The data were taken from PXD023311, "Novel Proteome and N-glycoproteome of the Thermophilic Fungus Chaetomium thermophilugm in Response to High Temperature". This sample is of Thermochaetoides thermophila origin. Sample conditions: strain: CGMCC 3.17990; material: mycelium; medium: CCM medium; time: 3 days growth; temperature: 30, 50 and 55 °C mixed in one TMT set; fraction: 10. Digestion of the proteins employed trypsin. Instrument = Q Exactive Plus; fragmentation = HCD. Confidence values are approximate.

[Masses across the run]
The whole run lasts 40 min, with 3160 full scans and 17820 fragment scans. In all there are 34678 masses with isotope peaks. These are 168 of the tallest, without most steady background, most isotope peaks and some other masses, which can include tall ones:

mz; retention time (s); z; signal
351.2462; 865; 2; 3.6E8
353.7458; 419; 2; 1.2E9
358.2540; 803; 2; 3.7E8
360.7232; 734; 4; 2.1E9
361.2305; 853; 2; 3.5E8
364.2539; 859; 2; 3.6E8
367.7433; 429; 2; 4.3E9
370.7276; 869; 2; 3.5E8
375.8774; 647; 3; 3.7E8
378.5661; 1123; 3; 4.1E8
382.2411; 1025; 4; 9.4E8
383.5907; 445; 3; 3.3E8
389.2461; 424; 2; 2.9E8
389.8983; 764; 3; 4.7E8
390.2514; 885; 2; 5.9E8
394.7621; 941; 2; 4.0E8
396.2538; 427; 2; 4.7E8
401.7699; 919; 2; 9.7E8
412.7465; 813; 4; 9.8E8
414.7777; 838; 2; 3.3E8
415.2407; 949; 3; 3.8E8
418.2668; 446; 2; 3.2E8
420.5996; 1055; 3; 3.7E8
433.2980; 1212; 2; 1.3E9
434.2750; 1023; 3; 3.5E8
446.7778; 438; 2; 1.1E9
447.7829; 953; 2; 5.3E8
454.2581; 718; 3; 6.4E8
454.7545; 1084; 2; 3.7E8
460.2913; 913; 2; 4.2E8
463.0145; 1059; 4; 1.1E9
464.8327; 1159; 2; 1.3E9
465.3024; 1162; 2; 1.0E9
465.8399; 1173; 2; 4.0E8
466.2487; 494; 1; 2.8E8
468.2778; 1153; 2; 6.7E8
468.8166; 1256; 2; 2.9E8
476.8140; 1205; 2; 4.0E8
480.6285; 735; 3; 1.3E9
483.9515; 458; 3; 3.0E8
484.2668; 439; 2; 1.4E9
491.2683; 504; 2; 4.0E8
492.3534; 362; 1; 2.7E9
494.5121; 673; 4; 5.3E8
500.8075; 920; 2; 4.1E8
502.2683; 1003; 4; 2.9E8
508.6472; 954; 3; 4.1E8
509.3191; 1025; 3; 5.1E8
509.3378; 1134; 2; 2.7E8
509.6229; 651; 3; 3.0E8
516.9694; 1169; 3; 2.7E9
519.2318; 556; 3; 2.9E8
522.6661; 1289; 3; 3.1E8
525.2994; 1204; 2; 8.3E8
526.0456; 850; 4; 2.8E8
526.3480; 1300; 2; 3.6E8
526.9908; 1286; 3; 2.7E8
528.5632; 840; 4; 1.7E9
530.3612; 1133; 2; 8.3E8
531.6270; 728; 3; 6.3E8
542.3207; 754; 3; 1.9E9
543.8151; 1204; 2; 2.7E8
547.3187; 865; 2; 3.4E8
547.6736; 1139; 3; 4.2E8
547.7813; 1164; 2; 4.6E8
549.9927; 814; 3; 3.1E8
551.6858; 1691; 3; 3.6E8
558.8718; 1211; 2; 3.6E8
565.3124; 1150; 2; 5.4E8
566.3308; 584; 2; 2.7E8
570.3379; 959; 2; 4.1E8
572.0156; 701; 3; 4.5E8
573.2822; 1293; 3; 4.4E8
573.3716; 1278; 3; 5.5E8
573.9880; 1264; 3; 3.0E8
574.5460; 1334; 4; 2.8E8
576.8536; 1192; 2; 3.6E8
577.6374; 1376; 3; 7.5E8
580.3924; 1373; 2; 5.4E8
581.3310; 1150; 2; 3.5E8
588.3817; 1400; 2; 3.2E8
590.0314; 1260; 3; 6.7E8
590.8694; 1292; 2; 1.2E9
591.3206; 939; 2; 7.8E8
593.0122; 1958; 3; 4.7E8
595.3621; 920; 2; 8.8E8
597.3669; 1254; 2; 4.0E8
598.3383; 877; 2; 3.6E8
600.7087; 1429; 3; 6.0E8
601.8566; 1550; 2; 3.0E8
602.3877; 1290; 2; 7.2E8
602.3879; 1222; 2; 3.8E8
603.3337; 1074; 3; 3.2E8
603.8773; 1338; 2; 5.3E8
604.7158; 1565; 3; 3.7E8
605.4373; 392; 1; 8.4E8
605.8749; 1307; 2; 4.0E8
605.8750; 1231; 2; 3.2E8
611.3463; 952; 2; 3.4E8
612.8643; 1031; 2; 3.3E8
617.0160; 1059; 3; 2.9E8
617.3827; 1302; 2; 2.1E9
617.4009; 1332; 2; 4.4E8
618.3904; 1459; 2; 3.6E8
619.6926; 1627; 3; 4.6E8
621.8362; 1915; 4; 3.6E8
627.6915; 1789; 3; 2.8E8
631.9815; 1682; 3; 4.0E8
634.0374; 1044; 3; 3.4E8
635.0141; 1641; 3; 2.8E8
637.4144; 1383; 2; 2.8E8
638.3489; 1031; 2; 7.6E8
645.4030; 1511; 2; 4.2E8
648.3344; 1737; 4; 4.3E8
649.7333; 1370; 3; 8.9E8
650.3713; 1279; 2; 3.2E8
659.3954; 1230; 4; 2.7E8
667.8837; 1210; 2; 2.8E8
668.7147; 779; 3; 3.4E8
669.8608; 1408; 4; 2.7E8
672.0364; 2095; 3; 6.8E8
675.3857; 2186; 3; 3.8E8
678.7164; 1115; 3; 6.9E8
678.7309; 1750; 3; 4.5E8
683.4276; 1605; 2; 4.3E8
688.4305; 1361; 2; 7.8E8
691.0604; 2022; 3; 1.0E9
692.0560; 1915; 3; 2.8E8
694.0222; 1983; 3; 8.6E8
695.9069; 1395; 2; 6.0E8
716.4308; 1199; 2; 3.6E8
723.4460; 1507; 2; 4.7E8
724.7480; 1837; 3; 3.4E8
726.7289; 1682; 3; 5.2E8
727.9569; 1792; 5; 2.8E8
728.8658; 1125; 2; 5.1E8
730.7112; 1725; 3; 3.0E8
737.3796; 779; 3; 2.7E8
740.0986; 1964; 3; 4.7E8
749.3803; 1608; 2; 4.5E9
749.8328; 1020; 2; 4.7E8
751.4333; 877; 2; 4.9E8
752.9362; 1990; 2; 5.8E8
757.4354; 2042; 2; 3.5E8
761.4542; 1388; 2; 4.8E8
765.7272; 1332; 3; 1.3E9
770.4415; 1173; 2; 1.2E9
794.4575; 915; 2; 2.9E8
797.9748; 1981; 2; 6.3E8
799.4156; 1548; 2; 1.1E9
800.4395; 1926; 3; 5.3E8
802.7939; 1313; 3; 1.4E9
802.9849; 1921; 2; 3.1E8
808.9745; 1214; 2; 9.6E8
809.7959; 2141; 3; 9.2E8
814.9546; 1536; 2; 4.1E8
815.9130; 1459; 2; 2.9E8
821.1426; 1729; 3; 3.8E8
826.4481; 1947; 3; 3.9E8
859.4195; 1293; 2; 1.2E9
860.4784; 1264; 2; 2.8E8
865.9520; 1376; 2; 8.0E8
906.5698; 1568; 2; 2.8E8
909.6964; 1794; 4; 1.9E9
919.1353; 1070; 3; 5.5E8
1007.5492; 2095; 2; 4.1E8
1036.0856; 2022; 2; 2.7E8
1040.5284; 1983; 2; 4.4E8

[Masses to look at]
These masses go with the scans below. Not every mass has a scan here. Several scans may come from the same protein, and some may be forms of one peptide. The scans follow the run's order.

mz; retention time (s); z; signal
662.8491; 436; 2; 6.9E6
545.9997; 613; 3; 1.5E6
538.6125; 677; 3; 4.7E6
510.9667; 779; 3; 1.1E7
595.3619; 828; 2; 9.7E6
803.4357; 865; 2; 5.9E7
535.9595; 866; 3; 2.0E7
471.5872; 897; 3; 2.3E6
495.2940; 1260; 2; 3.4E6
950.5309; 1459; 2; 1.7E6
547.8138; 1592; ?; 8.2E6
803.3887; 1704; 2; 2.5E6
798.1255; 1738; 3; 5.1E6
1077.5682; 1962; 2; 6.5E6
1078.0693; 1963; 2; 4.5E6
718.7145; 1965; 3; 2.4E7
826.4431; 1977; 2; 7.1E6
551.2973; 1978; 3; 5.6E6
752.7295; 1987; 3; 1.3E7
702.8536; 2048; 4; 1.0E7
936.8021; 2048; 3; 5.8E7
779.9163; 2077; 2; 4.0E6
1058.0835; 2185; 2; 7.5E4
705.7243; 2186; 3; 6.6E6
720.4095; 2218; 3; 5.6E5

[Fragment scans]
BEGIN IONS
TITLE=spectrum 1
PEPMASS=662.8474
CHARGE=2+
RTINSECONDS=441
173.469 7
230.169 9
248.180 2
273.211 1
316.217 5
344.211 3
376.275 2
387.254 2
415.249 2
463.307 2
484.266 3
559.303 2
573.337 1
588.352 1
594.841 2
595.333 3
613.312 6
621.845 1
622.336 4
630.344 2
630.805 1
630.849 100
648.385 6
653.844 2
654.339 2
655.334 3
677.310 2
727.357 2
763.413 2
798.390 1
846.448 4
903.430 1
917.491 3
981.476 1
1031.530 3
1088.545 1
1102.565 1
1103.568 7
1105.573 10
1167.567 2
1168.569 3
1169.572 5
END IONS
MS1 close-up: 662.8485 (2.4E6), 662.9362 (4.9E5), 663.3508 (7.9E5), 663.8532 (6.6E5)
Peak assignments: 376.275: y1 +K[TMT6plex] | 463.307: y2 +S | 648.385: y4 +NA | 763.413: y5 +D | 981.476: y7 +AM[Oxidation] | 344.211: b1 +[TMT6plex]-N | 415.249: b2 +A | 677.310: b4 +M[Oxidation]D | 846.448: y6-CH4SO | 917.491: y7-CH4SO | 613.312: b4-CH4SO | 727.357: b5-CH4SO | 798.390: b6-CH4SO | 316.217: a1 | 387.254: a2 | 630.849: parent-CH4SO++ | 653.844: parent-H2O++ | 654.339: parent-NH3++ | 230.169: cleaved tag
First choice: [TMT6plex]-NAM[Oxidation]DNASK[TMT6plex]
How sure: 90%

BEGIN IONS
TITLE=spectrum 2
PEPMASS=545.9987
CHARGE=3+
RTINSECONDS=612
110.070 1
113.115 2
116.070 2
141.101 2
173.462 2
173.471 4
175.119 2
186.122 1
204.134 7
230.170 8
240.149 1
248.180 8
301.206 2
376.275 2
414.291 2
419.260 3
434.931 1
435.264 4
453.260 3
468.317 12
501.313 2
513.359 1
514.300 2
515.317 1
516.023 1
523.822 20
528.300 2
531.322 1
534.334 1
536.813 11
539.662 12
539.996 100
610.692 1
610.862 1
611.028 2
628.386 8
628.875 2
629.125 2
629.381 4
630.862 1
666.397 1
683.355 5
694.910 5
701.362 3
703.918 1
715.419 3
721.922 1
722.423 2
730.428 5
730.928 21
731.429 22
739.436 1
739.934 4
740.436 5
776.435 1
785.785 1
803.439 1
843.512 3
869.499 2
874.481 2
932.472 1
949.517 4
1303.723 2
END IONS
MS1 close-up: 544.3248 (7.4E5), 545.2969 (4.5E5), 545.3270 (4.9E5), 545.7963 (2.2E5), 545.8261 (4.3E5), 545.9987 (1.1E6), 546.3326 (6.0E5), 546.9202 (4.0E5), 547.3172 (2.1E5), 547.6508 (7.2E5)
Peak assignments: none
First choice: unidentified

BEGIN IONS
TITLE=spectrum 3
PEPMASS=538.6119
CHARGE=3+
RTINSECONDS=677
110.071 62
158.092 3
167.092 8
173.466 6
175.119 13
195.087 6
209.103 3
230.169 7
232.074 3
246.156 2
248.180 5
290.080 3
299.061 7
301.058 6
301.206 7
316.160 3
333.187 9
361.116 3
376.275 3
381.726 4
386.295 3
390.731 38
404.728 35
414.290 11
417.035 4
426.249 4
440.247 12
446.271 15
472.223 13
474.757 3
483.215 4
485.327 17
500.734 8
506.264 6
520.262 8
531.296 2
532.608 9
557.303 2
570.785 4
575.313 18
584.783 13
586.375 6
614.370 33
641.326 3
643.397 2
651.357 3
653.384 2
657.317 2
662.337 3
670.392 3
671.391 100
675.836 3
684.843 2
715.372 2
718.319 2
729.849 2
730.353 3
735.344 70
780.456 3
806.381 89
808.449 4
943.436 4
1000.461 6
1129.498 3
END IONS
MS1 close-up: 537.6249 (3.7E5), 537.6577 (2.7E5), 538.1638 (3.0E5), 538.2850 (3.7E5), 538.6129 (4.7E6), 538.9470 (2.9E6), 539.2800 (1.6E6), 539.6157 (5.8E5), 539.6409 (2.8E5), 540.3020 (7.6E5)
Peak assignments: 175.119: y1 +R | 246.156: y2 +A | 333.187: y3 +S | 446.271: y4 +I | 575.313: y5 +E | 735.344: y6 +C[Carbamidomethyl] | 806.381: y7 +A | 943.436: y8 +H | 472.223: y8++ | 1000.461: y9 +G | 500.734: y9++ | 1129.498: y10 +E | 657.317: y12++ +LA | 301.206: b1 +[TMT6plex]-A | 414.290: b2 +L | 485.327: b3 +A | 614.370: b4 +E | 671.391: b5 +G | 808.449: b6 +H | 404.728: b6++ | 440.247: b7++ +A | 520.262: b8++ +C[Carbamidomethyl] | 584.783: b9++ +E | 641.326: b10++ +I | 684.843: b11++ +S | 158.092: y1-NH3 | 316.160: y3-NH3 | 557.303: y5-H2O | 718.319: y6-NH3 | 653.384: b5-H2O | 675.836: b11-H2O++ | 386.295: a2 | 586.375: a4 | 643.397: a5 | 780.456: a6 | 532.608: parent-H2O+++ | 167.092: int(GH-CO) | 195.087: int(GH) | 209.103: int(HA) | 232.074: int(AC[Carbamidomethyl]) | 290.080: int(C[Carbamidomethyl]E) | 361.116: int(AC[Carbamidomethyl]E) | 110.071: Imm-H | 230.169: cleaved tag
First choice: [TMT6plex]-ALAEGHAC[Carbamidomethyl]EISAR
How sure: 99%

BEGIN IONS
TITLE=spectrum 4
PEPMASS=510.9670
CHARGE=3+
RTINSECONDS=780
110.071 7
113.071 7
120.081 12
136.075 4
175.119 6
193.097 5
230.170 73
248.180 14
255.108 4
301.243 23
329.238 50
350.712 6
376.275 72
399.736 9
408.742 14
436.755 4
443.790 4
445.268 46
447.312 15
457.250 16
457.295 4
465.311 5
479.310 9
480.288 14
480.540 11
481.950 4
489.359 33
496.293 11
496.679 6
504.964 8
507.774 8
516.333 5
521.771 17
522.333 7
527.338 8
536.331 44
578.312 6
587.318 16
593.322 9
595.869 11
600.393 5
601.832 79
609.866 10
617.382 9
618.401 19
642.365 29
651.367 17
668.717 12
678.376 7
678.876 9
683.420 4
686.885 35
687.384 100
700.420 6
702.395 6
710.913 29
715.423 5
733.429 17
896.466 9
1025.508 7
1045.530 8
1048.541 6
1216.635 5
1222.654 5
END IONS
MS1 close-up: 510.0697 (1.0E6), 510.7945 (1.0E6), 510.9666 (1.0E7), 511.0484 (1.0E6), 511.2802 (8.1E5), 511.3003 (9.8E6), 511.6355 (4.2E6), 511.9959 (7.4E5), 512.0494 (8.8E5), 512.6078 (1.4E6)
Peak assignments: 376.275: y1 +K[TMT6plex] | 489.359: y2 +I | 618.401: y3 +E | 733.429: y4 +D | 445.268: y5++ +R | 601.832: y8++ +PTD | 329.238: b1 +[TMT6plex]-V | 527.338: b3 +PT | 642.365: b4 +D | 399.736: b5++ +R | 457.250: b6++ +D | 521.771: b7++ +E | 578.312: b8++ +I | 600.393: y3-H2O | 715.423: y4-H2O | 436.755: y5-NH3++ | 593.322: y8-NH3++ | 896.466: b6-NH3 | 1025.508: b7-NH3 | 301.243: a1 | 504.964: parent-H2O+++ | 230.170: cleaved tag
First choice: [TMT6plex]-VPTDRDEIK[TMT6plex]
How sure: 99%

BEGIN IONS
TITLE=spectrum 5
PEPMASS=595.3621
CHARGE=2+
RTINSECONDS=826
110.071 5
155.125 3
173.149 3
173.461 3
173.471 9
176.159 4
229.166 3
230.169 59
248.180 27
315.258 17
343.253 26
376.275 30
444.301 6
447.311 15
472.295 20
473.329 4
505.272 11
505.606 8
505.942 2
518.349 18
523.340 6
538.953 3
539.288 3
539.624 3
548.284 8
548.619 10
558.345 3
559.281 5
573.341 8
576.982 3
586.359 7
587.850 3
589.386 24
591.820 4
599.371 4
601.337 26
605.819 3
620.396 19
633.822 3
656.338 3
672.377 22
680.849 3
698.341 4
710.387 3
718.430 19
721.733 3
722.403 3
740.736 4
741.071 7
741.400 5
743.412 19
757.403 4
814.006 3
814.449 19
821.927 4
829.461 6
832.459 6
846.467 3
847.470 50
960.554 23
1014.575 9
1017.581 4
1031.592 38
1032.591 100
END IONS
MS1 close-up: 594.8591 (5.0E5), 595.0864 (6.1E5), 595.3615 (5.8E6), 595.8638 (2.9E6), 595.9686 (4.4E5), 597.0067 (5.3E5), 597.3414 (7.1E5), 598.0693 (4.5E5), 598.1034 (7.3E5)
Peak assignments: 376.275: y1 +K[TMT6plex] | 447.311: y2 +A | 518.349: y3 +A | 589.386: y4 +A | 718.430: y5 +E | 847.470: y6 +E | 343.253: b1 +[TMT6plex]-I | 472.295: b2 +E | 601.337: b3 +E | 672.377: b4 +A | 743.412: b5 +A | 814.449: b6 +A | 829.461: y6-H2O | 315.258: a1 | 444.301: a2 | 573.341: a3 | 586.359: parent-H2O++ | 230.169: cleaved tag
First choice: [TMT6plex]-IEEAAAK[TMT6plex]
How sure: 90%
Could also be: [TMT6plex]-LEEAAAK[TMT6plex], 10%
The I/L forms fit the peaks equally well.

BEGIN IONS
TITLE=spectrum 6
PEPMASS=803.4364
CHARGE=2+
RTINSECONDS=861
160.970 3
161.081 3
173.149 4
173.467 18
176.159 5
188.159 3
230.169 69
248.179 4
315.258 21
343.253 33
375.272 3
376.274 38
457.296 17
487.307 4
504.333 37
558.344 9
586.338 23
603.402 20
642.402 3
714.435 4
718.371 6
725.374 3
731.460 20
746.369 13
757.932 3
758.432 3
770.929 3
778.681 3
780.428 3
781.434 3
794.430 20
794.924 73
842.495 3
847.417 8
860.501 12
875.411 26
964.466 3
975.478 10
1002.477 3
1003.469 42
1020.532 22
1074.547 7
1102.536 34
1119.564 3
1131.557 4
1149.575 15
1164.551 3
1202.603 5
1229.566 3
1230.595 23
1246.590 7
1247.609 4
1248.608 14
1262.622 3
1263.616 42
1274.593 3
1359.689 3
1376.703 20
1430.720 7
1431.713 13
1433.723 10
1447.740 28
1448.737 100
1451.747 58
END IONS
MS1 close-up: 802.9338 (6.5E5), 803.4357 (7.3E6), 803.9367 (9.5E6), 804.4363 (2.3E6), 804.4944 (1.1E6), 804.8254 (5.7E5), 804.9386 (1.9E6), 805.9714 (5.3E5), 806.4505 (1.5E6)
Peak assignments: 376.274: y1 +K[TMT6plex] | 504.333: y2 +Q | 603.402: y3 +V | 731.460: y4 +Q | 860.501: y5 +E | 1020.532: y6 +C[Carbamidomethyl] | 1149.575: y7 +E | 1263.616: y8 +N | 343.253: b1 +[TMT6plex]-L | 457.296: b2 +N | 586.338: b3 +E | 746.369: b4 +C[Carbamidomethyl] | 875.411: b5 +E | 1003.469: b6 +Q | 1102.536: b7 +V | 1230.595: b8 +Q | 487.307: y2-NH3 | 714.435: y4-NH3 | 842.495: y5-H2O | 1131.557: y7-H2O | 1246.590: y8-NH3 | 315.258: a1 | 558.344: a3 | 718.371: a4 | 847.417: a5 | 975.478: a6 | 1074.547: a7 | 1202.603: a8 | 794.430: parent-H2O++ | 794.924: parent-NH3++ | 230.169: cleaved tag
First choice: [TMT6plex]-LNEC[Carbamidomethyl]EQVQK[TMT6plex]
How sure: 99%

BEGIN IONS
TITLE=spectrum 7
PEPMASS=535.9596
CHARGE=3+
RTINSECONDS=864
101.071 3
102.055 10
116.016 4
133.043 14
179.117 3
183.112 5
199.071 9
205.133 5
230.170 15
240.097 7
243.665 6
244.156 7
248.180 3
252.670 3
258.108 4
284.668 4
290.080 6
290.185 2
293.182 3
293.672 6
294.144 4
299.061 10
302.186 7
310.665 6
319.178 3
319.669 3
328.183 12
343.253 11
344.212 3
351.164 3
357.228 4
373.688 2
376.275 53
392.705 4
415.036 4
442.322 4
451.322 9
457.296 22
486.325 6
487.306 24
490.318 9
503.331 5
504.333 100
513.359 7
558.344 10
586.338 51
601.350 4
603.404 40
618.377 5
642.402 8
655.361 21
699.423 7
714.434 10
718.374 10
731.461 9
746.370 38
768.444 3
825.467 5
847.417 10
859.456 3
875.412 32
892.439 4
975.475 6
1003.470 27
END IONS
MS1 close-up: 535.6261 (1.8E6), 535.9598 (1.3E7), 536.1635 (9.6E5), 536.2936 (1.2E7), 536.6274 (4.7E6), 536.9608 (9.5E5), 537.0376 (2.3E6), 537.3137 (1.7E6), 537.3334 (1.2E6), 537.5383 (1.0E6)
Same neutral mass as scan 6, at another charge and at about the same time. Recurring here: that scan's b3, b4, b5, b6, y1, y2, y3 and y4.
Peak assignments: 376.275: y1 +K[TMT6plex] | 504.333: y2 +Q | 252.670: y2++ | 603.404: y3 +V | 731.461: y4 +Q | 343.253: b1 +[TMT6plex]-L | 457.296: b2 +N | 586.338: b3 +E | 746.370: b4 +C[Carbamidomethyl] | 875.412: b5 +E | 1003.470: b6 +Q | 486.325: y2-H2O | 487.306: y2-NH3 | 244.156: y2-NH3++ | 714.434: y4-NH3 | 558.344: a3 | 718.374: a4 | 847.417: a5 | 975.475: a6 | 240.097: int(EQ-H2O) | 258.108: int(EQ) | 290.080: int(EC[Carbamidomethyl]) | 101.071: Imm-Q | 102.055: Imm-E | 133.043: Imm-C(cam) | 230.170: cleaved tag
First choice: [TMT6plex]-LNEC[Carbamidomethyl]EQVQK[TMT6plex]
How sure: 99%

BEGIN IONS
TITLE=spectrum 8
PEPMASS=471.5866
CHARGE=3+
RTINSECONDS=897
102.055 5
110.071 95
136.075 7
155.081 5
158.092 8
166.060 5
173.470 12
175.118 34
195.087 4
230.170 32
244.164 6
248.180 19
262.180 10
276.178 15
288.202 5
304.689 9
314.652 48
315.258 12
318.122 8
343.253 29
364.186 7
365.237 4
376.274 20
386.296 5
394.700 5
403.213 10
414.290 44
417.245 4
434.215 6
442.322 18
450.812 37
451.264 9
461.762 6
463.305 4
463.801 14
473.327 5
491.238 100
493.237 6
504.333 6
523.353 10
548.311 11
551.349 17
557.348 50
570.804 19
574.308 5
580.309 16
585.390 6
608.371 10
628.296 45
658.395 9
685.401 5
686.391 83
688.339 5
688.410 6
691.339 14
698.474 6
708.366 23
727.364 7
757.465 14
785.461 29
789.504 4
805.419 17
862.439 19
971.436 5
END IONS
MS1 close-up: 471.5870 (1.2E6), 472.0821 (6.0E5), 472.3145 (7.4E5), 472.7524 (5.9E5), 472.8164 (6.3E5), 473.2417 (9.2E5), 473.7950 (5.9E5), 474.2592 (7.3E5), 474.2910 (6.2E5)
Peak assignments: 175.118: y1 +R | 434.215: y3 +VC[Carbamidomethyl] | 491.238: y4 +G | 628.296: y5 +H | 314.652: y5++ | 727.364: y6 +V | 364.186: y6++ | 971.436: y8 +N[Deamidated]E | 343.253: b1 +[TMT6plex]-I | 442.322: b2 +V | 557.348: b3 +N[Deamidated] | 686.391: b4 +E | 785.461: b5 +V | 461.762: b6++ +H | 158.092: y1-NH3 | 318.122: y2-NH3 | 315.258: a1 | 658.395: a4 | 757.465: a5 | 195.087: int(HG) | 102.055: Imm-E | 110.071: Imm-H | 230.170: cleaved tag
First choice: [TMT6plex]-IVN[Deamidated]EVHGVC[Carbamidomethyl]R
How sure: 99%

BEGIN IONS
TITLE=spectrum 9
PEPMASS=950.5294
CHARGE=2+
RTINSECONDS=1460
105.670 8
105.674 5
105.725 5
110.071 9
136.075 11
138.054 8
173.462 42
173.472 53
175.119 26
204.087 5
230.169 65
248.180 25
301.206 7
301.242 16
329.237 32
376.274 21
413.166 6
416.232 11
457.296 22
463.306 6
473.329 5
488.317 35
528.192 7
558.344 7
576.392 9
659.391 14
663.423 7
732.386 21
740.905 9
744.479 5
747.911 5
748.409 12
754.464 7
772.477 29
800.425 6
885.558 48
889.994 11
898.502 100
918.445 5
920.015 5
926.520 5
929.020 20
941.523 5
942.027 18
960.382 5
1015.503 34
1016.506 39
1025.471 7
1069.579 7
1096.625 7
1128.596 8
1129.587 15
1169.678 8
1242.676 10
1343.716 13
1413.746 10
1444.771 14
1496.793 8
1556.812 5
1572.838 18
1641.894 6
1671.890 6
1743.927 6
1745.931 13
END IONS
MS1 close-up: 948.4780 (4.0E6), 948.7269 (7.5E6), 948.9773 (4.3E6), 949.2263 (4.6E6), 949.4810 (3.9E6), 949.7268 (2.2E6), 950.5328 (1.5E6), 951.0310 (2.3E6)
Peak assignments: 175.119: y1 +R | 488.317: y4 +TIV | 732.386: y6 +ED | 918.445: y8 +AD | 1015.503: y9 +P | 1128.596: y10 +L | 329.237: b1 +[TMT6plex]-V | 457.296: b2 +Q | 558.344: b3 +T | 659.391: b4 +T | 772.477: b5 +L | 885.558: b6 +L | 754.464: b5-H2O | 301.242: a1 | 744.479: a5 | 941.523: parent-H2O++ | 413.166: int(PADE) | 528.192: int(PADED) | 230.169: cleaved tag | 1016.506: y9 M+1
First choice: [TMT6plex]-VQTTLLPADEDTIVR
How sure: 99%

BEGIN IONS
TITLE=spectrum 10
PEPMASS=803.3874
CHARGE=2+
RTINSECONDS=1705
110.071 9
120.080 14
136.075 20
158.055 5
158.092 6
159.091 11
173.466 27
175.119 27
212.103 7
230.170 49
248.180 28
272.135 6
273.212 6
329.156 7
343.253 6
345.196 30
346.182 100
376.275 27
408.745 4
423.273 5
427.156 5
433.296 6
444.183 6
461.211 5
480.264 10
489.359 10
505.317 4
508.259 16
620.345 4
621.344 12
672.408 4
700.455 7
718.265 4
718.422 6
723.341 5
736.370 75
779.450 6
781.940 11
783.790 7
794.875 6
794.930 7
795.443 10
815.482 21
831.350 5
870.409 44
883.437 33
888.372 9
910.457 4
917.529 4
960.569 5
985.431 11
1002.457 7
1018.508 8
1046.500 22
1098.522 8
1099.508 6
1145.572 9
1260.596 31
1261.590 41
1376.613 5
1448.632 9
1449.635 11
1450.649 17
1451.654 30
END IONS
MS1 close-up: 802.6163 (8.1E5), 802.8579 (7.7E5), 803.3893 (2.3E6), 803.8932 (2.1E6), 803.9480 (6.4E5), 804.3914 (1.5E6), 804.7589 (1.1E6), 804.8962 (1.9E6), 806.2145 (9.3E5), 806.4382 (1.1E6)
Peak assignments: 175.119: y1 +R | 346.182: y3 +GN | 461.211: y4 +D | 723.341: y6 +YV | 870.409: y7 +F | 985.431: y8 +D | 1098.522: y9 +L | 1261.590: y10 +Y | 345.196: b1 +[TMT6plex]-D | 508.259: b2 +Y | 621.344: b3 +L | 736.370: b4 +D | 883.437: b5 +F | 1046.500: b6 +Y | 1145.572: b7 +V | 1260.596: b8 +D | 158.092: y1-NH3 | 272.135: y2-NH3 | 329.156: y3-NH3 | 444.183: y4-NH3 | 480.264: a2 | 1018.508: a6 | 794.875: parent-NH3++ | 120.080: Imm-F | 136.075: Imm-Y | 230.170: cleaved tag
First choice: [TMT6plex]-DYLDFYVDGNR
How sure: 99%

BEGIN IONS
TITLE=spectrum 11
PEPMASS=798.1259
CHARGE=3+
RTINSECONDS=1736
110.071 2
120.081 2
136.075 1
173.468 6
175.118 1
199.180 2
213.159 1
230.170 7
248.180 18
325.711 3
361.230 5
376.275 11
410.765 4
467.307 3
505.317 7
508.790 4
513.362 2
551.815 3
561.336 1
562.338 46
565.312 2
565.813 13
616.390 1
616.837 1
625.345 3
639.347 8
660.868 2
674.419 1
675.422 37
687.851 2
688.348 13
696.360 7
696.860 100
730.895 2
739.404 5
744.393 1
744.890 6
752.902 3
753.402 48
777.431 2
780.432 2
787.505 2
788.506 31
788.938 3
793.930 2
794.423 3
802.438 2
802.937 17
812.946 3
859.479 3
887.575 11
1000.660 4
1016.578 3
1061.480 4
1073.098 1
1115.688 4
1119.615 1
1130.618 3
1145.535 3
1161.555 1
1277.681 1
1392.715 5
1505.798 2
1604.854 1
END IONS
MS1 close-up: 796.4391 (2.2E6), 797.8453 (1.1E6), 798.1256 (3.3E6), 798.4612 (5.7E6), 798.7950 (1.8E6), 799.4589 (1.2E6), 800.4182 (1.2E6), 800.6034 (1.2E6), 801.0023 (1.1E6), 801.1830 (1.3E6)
Peak assignments: 376.275: y1 +K[TMT6plex] | 505.317: y2 +E | 562.338: y3 +G | 675.422: y4 +L | 788.506: y5 +I | 887.575: y6 +V | 1000.660: y7 +L | 1115.688: y8 +D | 802.937: y12++ | 794.423: y12-NH3++ | 120.081: Imm-F | 230.170: cleaved tag
First choice: [TMT6plex]-ARSLENNNFDLVILGEK[TMT6plex] selected as M+2
How sure: 85%

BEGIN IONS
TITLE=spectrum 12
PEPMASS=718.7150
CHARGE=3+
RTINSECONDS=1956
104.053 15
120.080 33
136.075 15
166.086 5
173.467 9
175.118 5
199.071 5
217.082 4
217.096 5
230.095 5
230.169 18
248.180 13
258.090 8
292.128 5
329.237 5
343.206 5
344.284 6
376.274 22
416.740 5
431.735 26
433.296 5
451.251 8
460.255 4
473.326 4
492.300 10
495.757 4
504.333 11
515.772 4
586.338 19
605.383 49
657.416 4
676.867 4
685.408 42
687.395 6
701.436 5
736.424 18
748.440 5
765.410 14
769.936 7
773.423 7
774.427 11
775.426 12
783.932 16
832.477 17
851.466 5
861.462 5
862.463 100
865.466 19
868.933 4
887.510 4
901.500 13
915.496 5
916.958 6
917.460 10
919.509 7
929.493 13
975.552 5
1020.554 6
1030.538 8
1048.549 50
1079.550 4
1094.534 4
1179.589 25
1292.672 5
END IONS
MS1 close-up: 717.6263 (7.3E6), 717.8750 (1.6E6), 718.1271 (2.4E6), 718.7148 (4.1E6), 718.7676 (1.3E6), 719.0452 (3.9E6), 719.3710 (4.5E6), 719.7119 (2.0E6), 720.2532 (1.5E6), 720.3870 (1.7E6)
Peak assignments: 376.274: y1 +K[TMT6plex] | 504.333: y2 +Q | 605.383: y3 +T | 765.410: y4 +C[Carbamidomethyl] | 862.463: y5 +P | 431.735: y5++ | 975.552: y6 +L | 586.338: b3 +[TMT6plex]-ELN | 685.408: b4 +V | 832.477: b5 +F | 919.509: b6 +S | 1048.549: b7 +E | 1179.589: b8 +M | 1292.672: b9 +L | 901.500: b6-H2O | 1030.538: b7-H2O | 657.416: a4 | 1020.554: a7 | 199.071: int(SE-H2O) | 217.082: int(SE) | 230.095: int(PC[Carbamidomethyl]-CO) | 258.090: int(PC[Carbamidomethyl]) | 104.053: Imm-M | 120.080: Imm-F | 230.169: cleaved tag
First choice: [TMT6plex]-ELNVFSEMLPC[Carbamidomethyl]TQK[TMT6plex]
How sure: 99%

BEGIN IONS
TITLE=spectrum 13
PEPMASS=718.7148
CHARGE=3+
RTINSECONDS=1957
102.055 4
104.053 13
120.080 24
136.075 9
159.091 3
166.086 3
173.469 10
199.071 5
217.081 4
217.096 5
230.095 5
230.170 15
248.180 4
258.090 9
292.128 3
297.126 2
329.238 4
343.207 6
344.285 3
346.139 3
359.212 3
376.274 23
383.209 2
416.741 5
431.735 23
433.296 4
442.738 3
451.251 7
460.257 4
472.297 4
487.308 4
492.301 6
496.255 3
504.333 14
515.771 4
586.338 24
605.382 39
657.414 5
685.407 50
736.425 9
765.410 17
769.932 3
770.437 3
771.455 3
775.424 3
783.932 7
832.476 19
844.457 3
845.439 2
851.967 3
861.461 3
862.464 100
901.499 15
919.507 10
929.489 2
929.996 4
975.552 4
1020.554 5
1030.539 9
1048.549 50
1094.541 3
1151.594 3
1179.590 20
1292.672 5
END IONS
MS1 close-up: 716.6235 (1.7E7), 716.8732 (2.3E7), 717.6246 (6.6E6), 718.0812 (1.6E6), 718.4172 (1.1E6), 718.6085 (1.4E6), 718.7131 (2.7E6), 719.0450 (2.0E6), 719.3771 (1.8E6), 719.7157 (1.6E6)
Same precursor as scan 12 and at about the same time. The peaks in common include scan 12's b9, y1, y2, y3, y4, y5, y5++ and y6.
Peak assignments: 376.274: y1 +K[TMT6plex] | 504.333: y2 +Q | 605.382: y3 +T | 765.410: y4 +C[Carbamidomethyl] | 383.209: y4++ | 862.464: y5 +P | 431.735: y5++ | 975.552: y6 +L | 359.212: b1 +[TMT6plex]-E | 472.297: b2 +L | 586.338: b3 +N | 685.407: b4 +V | 832.476: b5 +F | 919.507: b6 +S | 1048.549: b7 +E | 1179.590: b8 +M | 1292.672: b9 +L | 487.308: y2-NH3 | 844.457: y5-H2O | 845.439: y5-NH3 | 901.499: b6-H2O | 1030.539: b7-H2O | 657.414: a4 | 1020.554: a7 | 1151.594: a8 | 199.071: int(SE-H2O) | 217.081: int(SE) | 230.095: int(PC[Carbamidomethyl]-CO) | 258.090: int(PC[Carbamidomethyl]) | 102.055: Imm-E | 104.053: Imm-M | 120.080: Imm-F | 230.170: cleaved tag
First choice: [TMT6plex]-ELNVFSEMLPC[Carbamidomethyl]TQK[TMT6plex]
How sure: 99%

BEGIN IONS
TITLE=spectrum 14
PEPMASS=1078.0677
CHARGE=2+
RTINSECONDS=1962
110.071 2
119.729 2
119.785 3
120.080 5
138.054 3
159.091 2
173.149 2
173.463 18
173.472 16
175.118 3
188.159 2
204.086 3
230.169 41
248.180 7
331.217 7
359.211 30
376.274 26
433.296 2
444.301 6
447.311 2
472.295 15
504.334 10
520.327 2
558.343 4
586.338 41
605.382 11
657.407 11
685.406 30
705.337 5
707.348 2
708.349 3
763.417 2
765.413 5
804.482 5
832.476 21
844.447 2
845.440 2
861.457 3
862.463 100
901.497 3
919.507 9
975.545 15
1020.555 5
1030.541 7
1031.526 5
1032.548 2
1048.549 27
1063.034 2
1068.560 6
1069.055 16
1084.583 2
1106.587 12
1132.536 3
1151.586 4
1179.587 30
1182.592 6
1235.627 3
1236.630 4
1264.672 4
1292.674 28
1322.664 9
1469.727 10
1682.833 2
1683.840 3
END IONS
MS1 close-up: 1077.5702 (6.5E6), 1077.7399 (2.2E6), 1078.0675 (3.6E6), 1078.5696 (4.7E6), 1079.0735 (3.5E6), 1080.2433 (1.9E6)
Peak assignments: 376.274: y1 +K[TMT6plex] | 504.334: y2 +Q | 605.382: y3 +T | 765.413: y4 +C[Carbamidomethyl] | 862.463: y5 +P | 975.545: y6 +L | 1106.587: y7 +M | 1235.627: y8 +E | 1322.664: y9 +S | 1469.727: y10 +F | 1682.833: y12 +NV | 359.211: b1 +[TMT6plex]-E | 472.295: b2 +L | 586.338: b3 +N | 685.406: b4 +V | 832.476: b5 +F | 919.507: b6 +S | 1048.549: b7 +E | 1179.587: b8 +M | 1292.674: b9 +L | 844.447: y5-H2O | 845.440: y5-NH3 | 901.497: b6-H2O | 1030.541: b7-H2O | 1031.526: b7-NH3 | 331.217: a1 | 444.301: a2 | 558.343: a3 | 657.407: a4 | 804.482: a5 | 1020.555: a7 | 1151.586: a8 | 1264.672: a9 | 1068.560: parent-H2O++ | 1069.055: parent-NH3++ | 120.080: Imm-F | 230.169: cleaved tag | 1236.630: y8 M+1 | 1683.840: y12 M+1
First choice: [TMT6plex]-ELNVFSEMLPC[Carbamidomethyl]TQK[TMT6plex] selected as M+1
How sure: 99%

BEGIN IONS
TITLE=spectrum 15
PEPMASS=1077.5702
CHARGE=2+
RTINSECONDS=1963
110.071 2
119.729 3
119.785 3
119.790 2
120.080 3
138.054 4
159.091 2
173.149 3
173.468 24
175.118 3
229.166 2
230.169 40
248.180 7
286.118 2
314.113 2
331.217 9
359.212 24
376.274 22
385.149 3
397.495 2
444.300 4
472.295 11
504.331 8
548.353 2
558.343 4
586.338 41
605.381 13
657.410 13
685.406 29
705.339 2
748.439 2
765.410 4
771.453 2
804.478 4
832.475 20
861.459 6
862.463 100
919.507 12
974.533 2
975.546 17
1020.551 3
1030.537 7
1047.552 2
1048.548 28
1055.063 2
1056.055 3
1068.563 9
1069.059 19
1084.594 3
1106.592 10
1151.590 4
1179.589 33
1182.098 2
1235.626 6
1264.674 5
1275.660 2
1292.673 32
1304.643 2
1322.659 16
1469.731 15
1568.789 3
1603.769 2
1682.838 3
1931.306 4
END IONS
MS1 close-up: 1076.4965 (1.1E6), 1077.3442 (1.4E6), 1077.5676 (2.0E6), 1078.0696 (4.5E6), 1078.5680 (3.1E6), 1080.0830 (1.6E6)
The same neutral mass as scan 12, in a different charge state and at about the same time. Recurring here: that scan's b8, b9, y1, y2, y3, y4, y5 and y6.
Peak assignments: 376.274: y1 +K[TMT6plex] | 504.331: y2 +Q | 605.381: y3 +T | 765.410: y4 +C[Carbamidomethyl] | 862.463: y5 +P | 975.546: y6 +L | 1106.592: y7 +M | 1235.626: y8 +E | 1322.659: y9 +S | 1469.731: y10 +F | 1568.789: y11 +V | 1682.838: y12 +N | 359.212: b1 +[TMT6plex]-E | 472.295: b2 +L | 586.338: b3 +N | 685.406: b4 +V | 832.475: b5 +F | 919.507: b6 +S | 1048.548: b7 +E | 1179.589: b8 +M | 1292.673: b9 +L | 1304.643: y9-H2O | 1030.537: b7-H2O | 331.217: a1 | 444.300: a2 | 558.343: a3 | 657.410: a4 | 804.478: a5 | 1020.551: a7 | 1151.590: a8 | 1264.674: a9 | 1068.563: parent-H2O++ | 1069.059: parent-NH3++ | 120.080: Imm-F | 230.169: cleaved tag
First choice: [TMT6plex]-ELNVFSEMLPC[Carbamidomethyl]TQK[TMT6plex]
How sure: 99%

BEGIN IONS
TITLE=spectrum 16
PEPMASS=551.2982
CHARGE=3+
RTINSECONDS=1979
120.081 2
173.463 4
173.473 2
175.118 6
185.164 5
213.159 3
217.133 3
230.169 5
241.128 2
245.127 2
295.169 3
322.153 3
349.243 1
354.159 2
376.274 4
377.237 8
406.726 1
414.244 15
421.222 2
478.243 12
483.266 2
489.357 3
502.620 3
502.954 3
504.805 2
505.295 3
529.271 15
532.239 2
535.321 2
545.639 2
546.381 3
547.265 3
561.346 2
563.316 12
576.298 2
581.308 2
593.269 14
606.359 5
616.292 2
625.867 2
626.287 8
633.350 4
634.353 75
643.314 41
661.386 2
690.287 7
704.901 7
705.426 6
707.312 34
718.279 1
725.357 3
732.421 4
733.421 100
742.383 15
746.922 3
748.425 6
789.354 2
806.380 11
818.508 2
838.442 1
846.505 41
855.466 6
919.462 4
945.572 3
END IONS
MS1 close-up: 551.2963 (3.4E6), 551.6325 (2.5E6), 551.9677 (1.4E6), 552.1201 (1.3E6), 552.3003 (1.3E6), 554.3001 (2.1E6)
Peak assignments: 175.118: y1 +R | 322.153: y2 +M[Oxidation] | 421.222: y3 +V | 478.243: y4 +G | 593.269: y5 +N[Deamidated] | 707.312: y6 +N | 354.159: y6++ | 806.380: y7 +V | 919.462: y8 +L | 377.237: b1 +[TMT6plex]-F | 563.316: b2 +W | 634.353: b3 +A | 733.421: b4 +V | 846.505: b5 +L | 945.572: b6 +V | 414.244: y4-CH4SO | 529.271: y5-CH4SO | 643.314: y6-CH4SO | 690.287: y6-NH3 | 742.383: y7-CH4SO | 789.354: y7-NH3 | 855.466: y8-CH4SO | 349.243: a1 | 535.321: a2 | 606.359: a3 | 705.426: a4 | 818.508: a5 | 185.164: int(VL-CO) | 213.159: int(VL) | 120.081: Imm-F | 230.169: cleaved tag
First choice: [TMT6plex]-FWAVLVNN[Deamidated]GVM[Oxidation]R
How sure: 99%

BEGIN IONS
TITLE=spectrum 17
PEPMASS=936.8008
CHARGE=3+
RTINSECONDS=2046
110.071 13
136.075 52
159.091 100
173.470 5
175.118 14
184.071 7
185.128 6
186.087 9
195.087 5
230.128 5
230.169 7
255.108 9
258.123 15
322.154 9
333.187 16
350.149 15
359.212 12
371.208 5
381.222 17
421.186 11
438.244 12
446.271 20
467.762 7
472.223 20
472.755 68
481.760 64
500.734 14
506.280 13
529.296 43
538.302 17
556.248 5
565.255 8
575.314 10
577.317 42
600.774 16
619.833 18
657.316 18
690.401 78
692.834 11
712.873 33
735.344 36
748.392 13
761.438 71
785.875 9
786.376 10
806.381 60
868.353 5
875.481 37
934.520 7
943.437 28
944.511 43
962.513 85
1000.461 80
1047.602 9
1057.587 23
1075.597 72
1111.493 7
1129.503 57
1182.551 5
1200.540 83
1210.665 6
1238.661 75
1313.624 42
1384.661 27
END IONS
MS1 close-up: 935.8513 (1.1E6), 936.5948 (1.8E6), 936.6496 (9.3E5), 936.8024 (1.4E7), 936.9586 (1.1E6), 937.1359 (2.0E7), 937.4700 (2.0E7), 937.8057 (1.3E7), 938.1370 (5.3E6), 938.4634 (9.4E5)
Compared with scan 3, the neutral mass is about 1194.57 Da heavier. Recurring here: scan 3's y6, y7, y8, y8++, y9, y9++, y10 and y12++.
Peak assignments: 175.118: y1 +R | 333.187: y3 +SA | 446.271: y4 +I | 575.314: y5 +E | 735.344: y6 +C[Carbamidomethyl] | 806.381: y7 +A | 943.437: y8 +H | 472.223: y8++ | 1000.461: y9 +G | 500.734: y9++ | 1129.503: y10 +E | 565.255: y10++ | 1200.540: y11 +A | 600.774: y11++ | 1313.624: y12 +L | 657.316: y12++ | 1384.661: y13 +A | 692.834: y13++ | 785.875: y14++ +W | 359.212: b1 +[TMT6plex]-E | 506.280: b2 +F | 577.317: b3 +A | 690.401: b4 +L | 761.438: b5 +A | 875.481: b6 +N | 962.513: b7 +S | 1075.597: b8 +L | 1238.661: b9 +Y | 1111.493: y10-H2O | 556.248: y10-H2O++ | 944.511: b7-H2O | 1057.587: b8-H2O | 934.520: a7 | 1047.602: a8 | 1210.665: a9 | 185.128: int(AL) | 186.087: int(AN) | 195.087: int(GH) | 230.128: int(WA-CO) | 258.123: int(WA) | 322.154: int(YW-CO) | 350.149: int(YW) | 371.208: int(WAL) | 421.186: int(YWA) | 110.071: Imm-H | 136.075: Imm-Y | 159.091: Imm-W | 230.169: cleaved tag | 786.376: y14++ M+1
First choice: [TMT6plex]-EFALANSLYWALAEGHAC[Carbamidomethyl]EISAR
How sure: 99%

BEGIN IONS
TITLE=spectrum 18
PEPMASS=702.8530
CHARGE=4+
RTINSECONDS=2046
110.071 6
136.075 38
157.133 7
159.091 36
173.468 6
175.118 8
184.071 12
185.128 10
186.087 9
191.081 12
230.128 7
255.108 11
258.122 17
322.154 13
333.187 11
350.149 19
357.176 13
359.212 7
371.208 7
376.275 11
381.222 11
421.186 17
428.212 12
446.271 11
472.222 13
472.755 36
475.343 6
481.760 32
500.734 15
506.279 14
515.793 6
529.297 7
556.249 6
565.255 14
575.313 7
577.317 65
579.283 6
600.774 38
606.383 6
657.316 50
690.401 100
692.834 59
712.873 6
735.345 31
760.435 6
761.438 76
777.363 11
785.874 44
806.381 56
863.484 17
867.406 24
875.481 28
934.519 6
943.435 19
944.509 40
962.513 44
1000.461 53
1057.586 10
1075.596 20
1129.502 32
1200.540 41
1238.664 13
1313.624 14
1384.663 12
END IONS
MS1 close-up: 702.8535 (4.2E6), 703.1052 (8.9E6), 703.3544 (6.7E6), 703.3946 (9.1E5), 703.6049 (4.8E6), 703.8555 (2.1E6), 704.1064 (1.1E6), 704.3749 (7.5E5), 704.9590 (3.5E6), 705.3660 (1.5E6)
The same neutral mass as scan 17, in a different charge state and at about the same time. Shared peaks include scan 17's y10++, y11, y11++, y12, y12++, y13, y13++ and y14++.
Peak assignments: 175.118: y1 +R | 333.187: y3 +SA | 446.271: y4 +I | 575.313: y5 +E | 735.345: y6 +C[Carbamidomethyl] | 806.381: y7 +A | 943.435: y8 +H | 472.222: y8++ | 1000.461: y9 +G | 500.734: y9++ | 1129.502: y10 +E | 565.255: y10++ | 1200.540: y11 +A | 600.774: y11++ | 1313.624: y12 +L | 657.316: y12++ | 1384.663: y13 +A | 692.834: y13++ | 785.874: y14++ +W | 867.406: y15++ +Y | 359.212: b1 +[TMT6plex]-E | 506.279: b2 +F | 577.317: b3 +A | 690.401: b4 +L | 761.438: b5 +A | 875.481: b6 +N | 962.513: b7 +S | 1075.596: b8 +L | 1238.664: b9 +Y | 556.249: y10-H2O++ | 777.363: y14-NH3++ | 944.509: b7-H2O | 1057.586: b8-H2O | 934.519: a7 | 157.133: int(AL-CO) | 185.128: int(AL) | 186.087: int(AN) | 230.128: int(WA-CO) | 258.122: int(WA) | 322.154: int(YW-CO) | 350.149: int(YW) | 371.208: int(WAL) | 421.186: int(YWA) | 110.071: Imm-H | 136.075: Imm-Y | 159.091: Imm-W
First choice: [TMT6plex]-EFALANSLYWALAEGHAC[Carbamidomethyl]EISAR
How sure: 99%

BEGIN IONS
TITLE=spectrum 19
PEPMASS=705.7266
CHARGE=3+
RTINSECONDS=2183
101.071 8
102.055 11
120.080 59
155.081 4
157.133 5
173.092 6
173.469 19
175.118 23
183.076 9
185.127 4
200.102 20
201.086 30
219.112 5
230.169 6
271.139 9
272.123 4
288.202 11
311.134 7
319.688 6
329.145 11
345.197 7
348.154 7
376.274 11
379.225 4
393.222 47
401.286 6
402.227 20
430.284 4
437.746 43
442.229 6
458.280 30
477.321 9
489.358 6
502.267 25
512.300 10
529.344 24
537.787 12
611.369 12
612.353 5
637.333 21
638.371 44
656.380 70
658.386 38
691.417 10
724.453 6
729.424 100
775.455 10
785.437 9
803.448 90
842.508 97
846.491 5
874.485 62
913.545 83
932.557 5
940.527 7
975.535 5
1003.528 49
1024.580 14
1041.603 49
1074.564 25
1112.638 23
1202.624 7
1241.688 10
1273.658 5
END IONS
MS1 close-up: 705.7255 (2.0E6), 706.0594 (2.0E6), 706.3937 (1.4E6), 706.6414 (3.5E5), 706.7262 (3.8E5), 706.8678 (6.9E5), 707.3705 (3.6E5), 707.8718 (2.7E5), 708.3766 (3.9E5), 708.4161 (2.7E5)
Peak assignments: 175.118: y1 +R | 288.202: y2 +I | 401.286: y3 +I | 529.344: y4 +Q | 658.386: y5 +E | 729.424: y6 +A | 842.508: y7 +I | 913.545: y8 +A | 1041.603: y9 +Q | 1112.638: y10 +A | 1241.688: y11 +E | 345.197: b1 +[TMT6plex]-D | 458.280: b2 +L | 656.380: b4 +PT | 803.448: b5 +F | 874.485: b6 +A | 1003.528: b7 +E | 1074.564: b8 +A | 1202.624: b9 +Q | 1273.658: b10 +A | 1024.580: y9-NH3 | 512.300: y9-H2O++ | 638.371: b4-H2O | 785.437: b5-H2O | 430.284: a2 | 775.455: a5 | 846.491: a6 | 975.535: a7 | 157.133: int(AI-CO) | 173.092: int(AE-CO) | 183.076: int(AE-H2O) | 185.127: int(AI) | 200.102: int(AQ) | 201.086: int(AE) | 219.112: int(FA) | 271.139: int(AQA) | 272.123: int(AEA) | 311.134: int(EAQ-H2O) | 329.145: int(EAQ) | 348.154: int(FAE) | 442.229: int(IAEQ) | 101.071: Imm-Q | 102.055: Imm-E | 120.080: Imm-F | 230.169: cleaved tag
First choice: [TMT6plex]-DLPTFAEAQAIAEQIIR
How sure: 99%

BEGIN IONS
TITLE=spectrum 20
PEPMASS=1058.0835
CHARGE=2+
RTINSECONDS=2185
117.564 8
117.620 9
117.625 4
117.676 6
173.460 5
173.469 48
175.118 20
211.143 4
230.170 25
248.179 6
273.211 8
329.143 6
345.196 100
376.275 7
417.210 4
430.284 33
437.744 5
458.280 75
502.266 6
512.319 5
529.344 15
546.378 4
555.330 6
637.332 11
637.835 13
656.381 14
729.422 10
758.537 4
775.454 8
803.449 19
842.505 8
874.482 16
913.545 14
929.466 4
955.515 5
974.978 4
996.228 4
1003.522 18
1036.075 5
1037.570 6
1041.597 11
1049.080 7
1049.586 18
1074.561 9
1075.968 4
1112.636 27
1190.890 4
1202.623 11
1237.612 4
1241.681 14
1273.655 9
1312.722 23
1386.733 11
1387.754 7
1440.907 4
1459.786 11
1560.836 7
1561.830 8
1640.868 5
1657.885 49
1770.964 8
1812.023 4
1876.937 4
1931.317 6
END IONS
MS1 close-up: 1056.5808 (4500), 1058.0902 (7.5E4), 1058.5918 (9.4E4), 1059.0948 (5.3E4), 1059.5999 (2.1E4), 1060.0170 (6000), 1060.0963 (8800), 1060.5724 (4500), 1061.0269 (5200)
Same neutral mass as scan 19, at another charge and at about the same time. The peaks in common include that scan's y1, y4, y6, y7, y8, y9, y10 and y11.
Peak assignments: 175.118: y1 +R | 529.344: y4 +QII | 729.422: y6 +AE | 842.505: y7 +I | 913.545: y8 +A | 1041.597: y9 +Q | 1112.636: y10 +A | 1241.681: y11 +E | 1312.722: y12 +A | 1459.786: y13 +F | 1560.836: y14 +T | 1657.885: y15 +P | 1770.964: y16 +L | 345.196: b1 +[TMT6plex]-D | 458.280: b2 +L | 555.330: b3 +P | 656.381: b4 +T | 803.449: b5 +F | 874.482: b6 +A | 1003.522: b7 +E | 1074.561: b8 +A | 1202.623: b9 +Q | 1273.655: b10 +A | 1386.733: b11 +I | 512.319: y4-NH3 | 1640.868: y15-NH3 | 430.284: a2 | 775.454: a5 | 1049.080: parent-H2O++ | 211.143: int(LP) | 329.143: int(EAQ) | 417.210: int(PTFA) | 230.170: cleaved tag | 1049.586: parent-H2O++ M+1 | 1561.830: y14 M+1
First choice: [TMT6plex]-DLPTFAEAQAIAEQIIR
How sure: 99%

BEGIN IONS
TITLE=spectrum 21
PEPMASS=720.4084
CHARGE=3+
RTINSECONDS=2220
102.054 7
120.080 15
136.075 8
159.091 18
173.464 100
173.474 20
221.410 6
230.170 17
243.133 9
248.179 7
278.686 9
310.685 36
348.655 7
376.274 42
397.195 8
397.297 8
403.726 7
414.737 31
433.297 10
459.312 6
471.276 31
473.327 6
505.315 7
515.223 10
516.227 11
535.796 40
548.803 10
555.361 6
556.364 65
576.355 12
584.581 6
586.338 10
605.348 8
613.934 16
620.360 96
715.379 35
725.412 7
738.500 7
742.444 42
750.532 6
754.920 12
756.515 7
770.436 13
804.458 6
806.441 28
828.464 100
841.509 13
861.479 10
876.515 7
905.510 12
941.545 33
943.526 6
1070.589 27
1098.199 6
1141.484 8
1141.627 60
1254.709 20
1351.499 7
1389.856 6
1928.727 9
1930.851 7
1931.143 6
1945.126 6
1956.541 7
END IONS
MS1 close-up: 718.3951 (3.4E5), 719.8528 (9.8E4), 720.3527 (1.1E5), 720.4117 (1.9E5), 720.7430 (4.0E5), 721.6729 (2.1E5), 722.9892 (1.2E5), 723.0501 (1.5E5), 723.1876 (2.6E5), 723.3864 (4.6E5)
Peak assignments: 376.274: y1 +K[TMT6plex] | 620.360: y3 +PM[Oxidation] | 310.685: y3++ | 806.441: y4 +W | 403.726: y4++ | 905.510: y5 +V | 586.338: b3 +[TMT6plex]-QID | 715.379: b4 +E | 828.464: b5 +L | 941.545: b6 +I | 1070.589: b7 +E | 1141.627: b8 +A | 1254.709: b9 +I | 459.312: y2-CH4SO | 556.364: y3-CH4SO | 278.686: y3-CH4SO++ | 742.444: y4-CH4SO | 841.509: y5-CH4SO | 243.133: int(EL) | 102.054: Imm-E | 159.091: Imm-W | 230.170: cleaved tag
First choice: [TMT6plex]-QIDELIEAIVWPM[Oxidation]K[TMT6plex]
How sure: 99%

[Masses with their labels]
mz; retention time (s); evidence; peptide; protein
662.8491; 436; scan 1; [TMT6plex]-NAM[Oxidation]DNASK[TMT6plex]; ATP synthase subunit gamma (G0SCM3)
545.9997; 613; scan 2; unknown; -
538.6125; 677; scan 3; [TMT6plex]-ALAEGHAC[Carbamidomethyl]EISAR; ATP synthase subunit gamma (G0SCM3)
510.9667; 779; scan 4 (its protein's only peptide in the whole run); [TMT6plex]-VPTDRDEIK[TMT6plex]; Mitochondrial cytochrome c oxidase assembly factor (G0S6W4) (rests on one peptide)
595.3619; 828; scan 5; [TMT6plex]-IEEAAAK[TMT6plex]; GMP synthase [glutamine-hydrolyzing] (G0S7K1)
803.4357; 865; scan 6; [TMT6plex]-LNEC[Carbamidomethyl]EQVQK[TMT6plex]; GMP synthase [glutamine-hydrolyzing] (G0S7K1)
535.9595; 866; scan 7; [TMT6plex]-LNEC[Carbamidomethyl]EQVQK[TMT6plex]; GMP synthase [glutamine-hydrolyzing] (G0S7K1)
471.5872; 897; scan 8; [TMT6plex]-IVN[Deamidated]EVHGVC[Carbamidomethyl]R; GMP synthase [glutamine-hydrolyzing] (G0S7K1)
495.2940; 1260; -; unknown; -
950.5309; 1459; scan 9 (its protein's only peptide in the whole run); [TMT6plex]-VQTTLLPADEDTIVR; Uncharacterized protein (G0S662) (rests on one peptide)
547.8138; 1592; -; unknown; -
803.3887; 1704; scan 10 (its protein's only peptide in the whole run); [TMT6plex]-DYLDFYVDGNR; chitinase (G0S0M3) (rests on one peptide)
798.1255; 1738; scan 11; [TMT6plex]-ARSLENNNFDLVILGEK[TMT6plex] selected as M+2; ATP synthase subunit gamma (G0SCM3)
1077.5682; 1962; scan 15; [TMT6plex]-ELNVFSEMLPC[Carbamidomethyl]TQK[TMT6plex]; GMP synthase [glutamine-hydrolyzing] (G0S7K1)
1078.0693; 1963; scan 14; [TMT6plex]-ELNVFSEMLPC[Carbamidomethyl]TQK[TMT6plex] selected as M+1; GMP synthase [glutamine-hydrolyzing] (G0S7K1)
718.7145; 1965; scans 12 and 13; [TMT6plex]-ELNVFSEMLPC[Carbamidomethyl]TQK[TMT6plex]; GMP synthase [glutamine-hydrolyzing] (G0S7K1)
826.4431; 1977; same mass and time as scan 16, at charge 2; [TMT6plex]-FWAVLVNN[Deamidated]GVM[Oxidation]R; GMP synthase [glutamine-hydrolyzing] (G0S7K1)
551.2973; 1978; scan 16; [TMT6plex]-FWAVLVNN[Deamidated]GVM[Oxidation]R; GMP synthase [glutamine-hydrolyzing] (G0S7K1)
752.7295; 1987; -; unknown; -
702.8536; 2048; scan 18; [TMT6plex]-EFALANSLYWALAEGHAC[Carbamidomethyl]EISAR; ATP synthase subunit gamma (G0SCM3)
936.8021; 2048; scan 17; [TMT6plex]-EFALANSLYWALAEGHAC[Carbamidomethyl]EISAR; ATP synthase subunit gamma (G0SCM3)
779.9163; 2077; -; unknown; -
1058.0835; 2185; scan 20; [TMT6plex]-DLPTFAEAQAIAEQIIR; ATP synthase subunit gamma (G0SCM3)
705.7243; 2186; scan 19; [TMT6plex]-DLPTFAEAQAIAEQIIR; ATP synthase subunit gamma (G0SCM3)
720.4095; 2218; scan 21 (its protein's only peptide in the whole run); [TMT6plex]-QIDELIEAIVWPM[Oxidation]K[TMT6plex]; 26S proteasome regulatory subunit 6A (G0S6F9) (rests on one peptide)

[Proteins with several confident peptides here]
- Scans 1, 3, 11, 17, 18, 19 and 20: 5 peptides of ATP synthase subunit gamma (CTHT_0057740, G0SCM3, Chaetomium thermophilum). These scans cover residues 119-135, 158-174, 229-251 and 253-260 of its 298 residues.
- Scans 5, 6, 7, 8, 12, 13, 14, 15 and 16: 5 peptides of GMP synthase [glutamine-hydrolyzing] (CTHT_0036600, G0S7K1, Chaetomium thermophilum). These scans cover residues 30-43, 253-273, 324-330 and 513-522 of its 538 residues.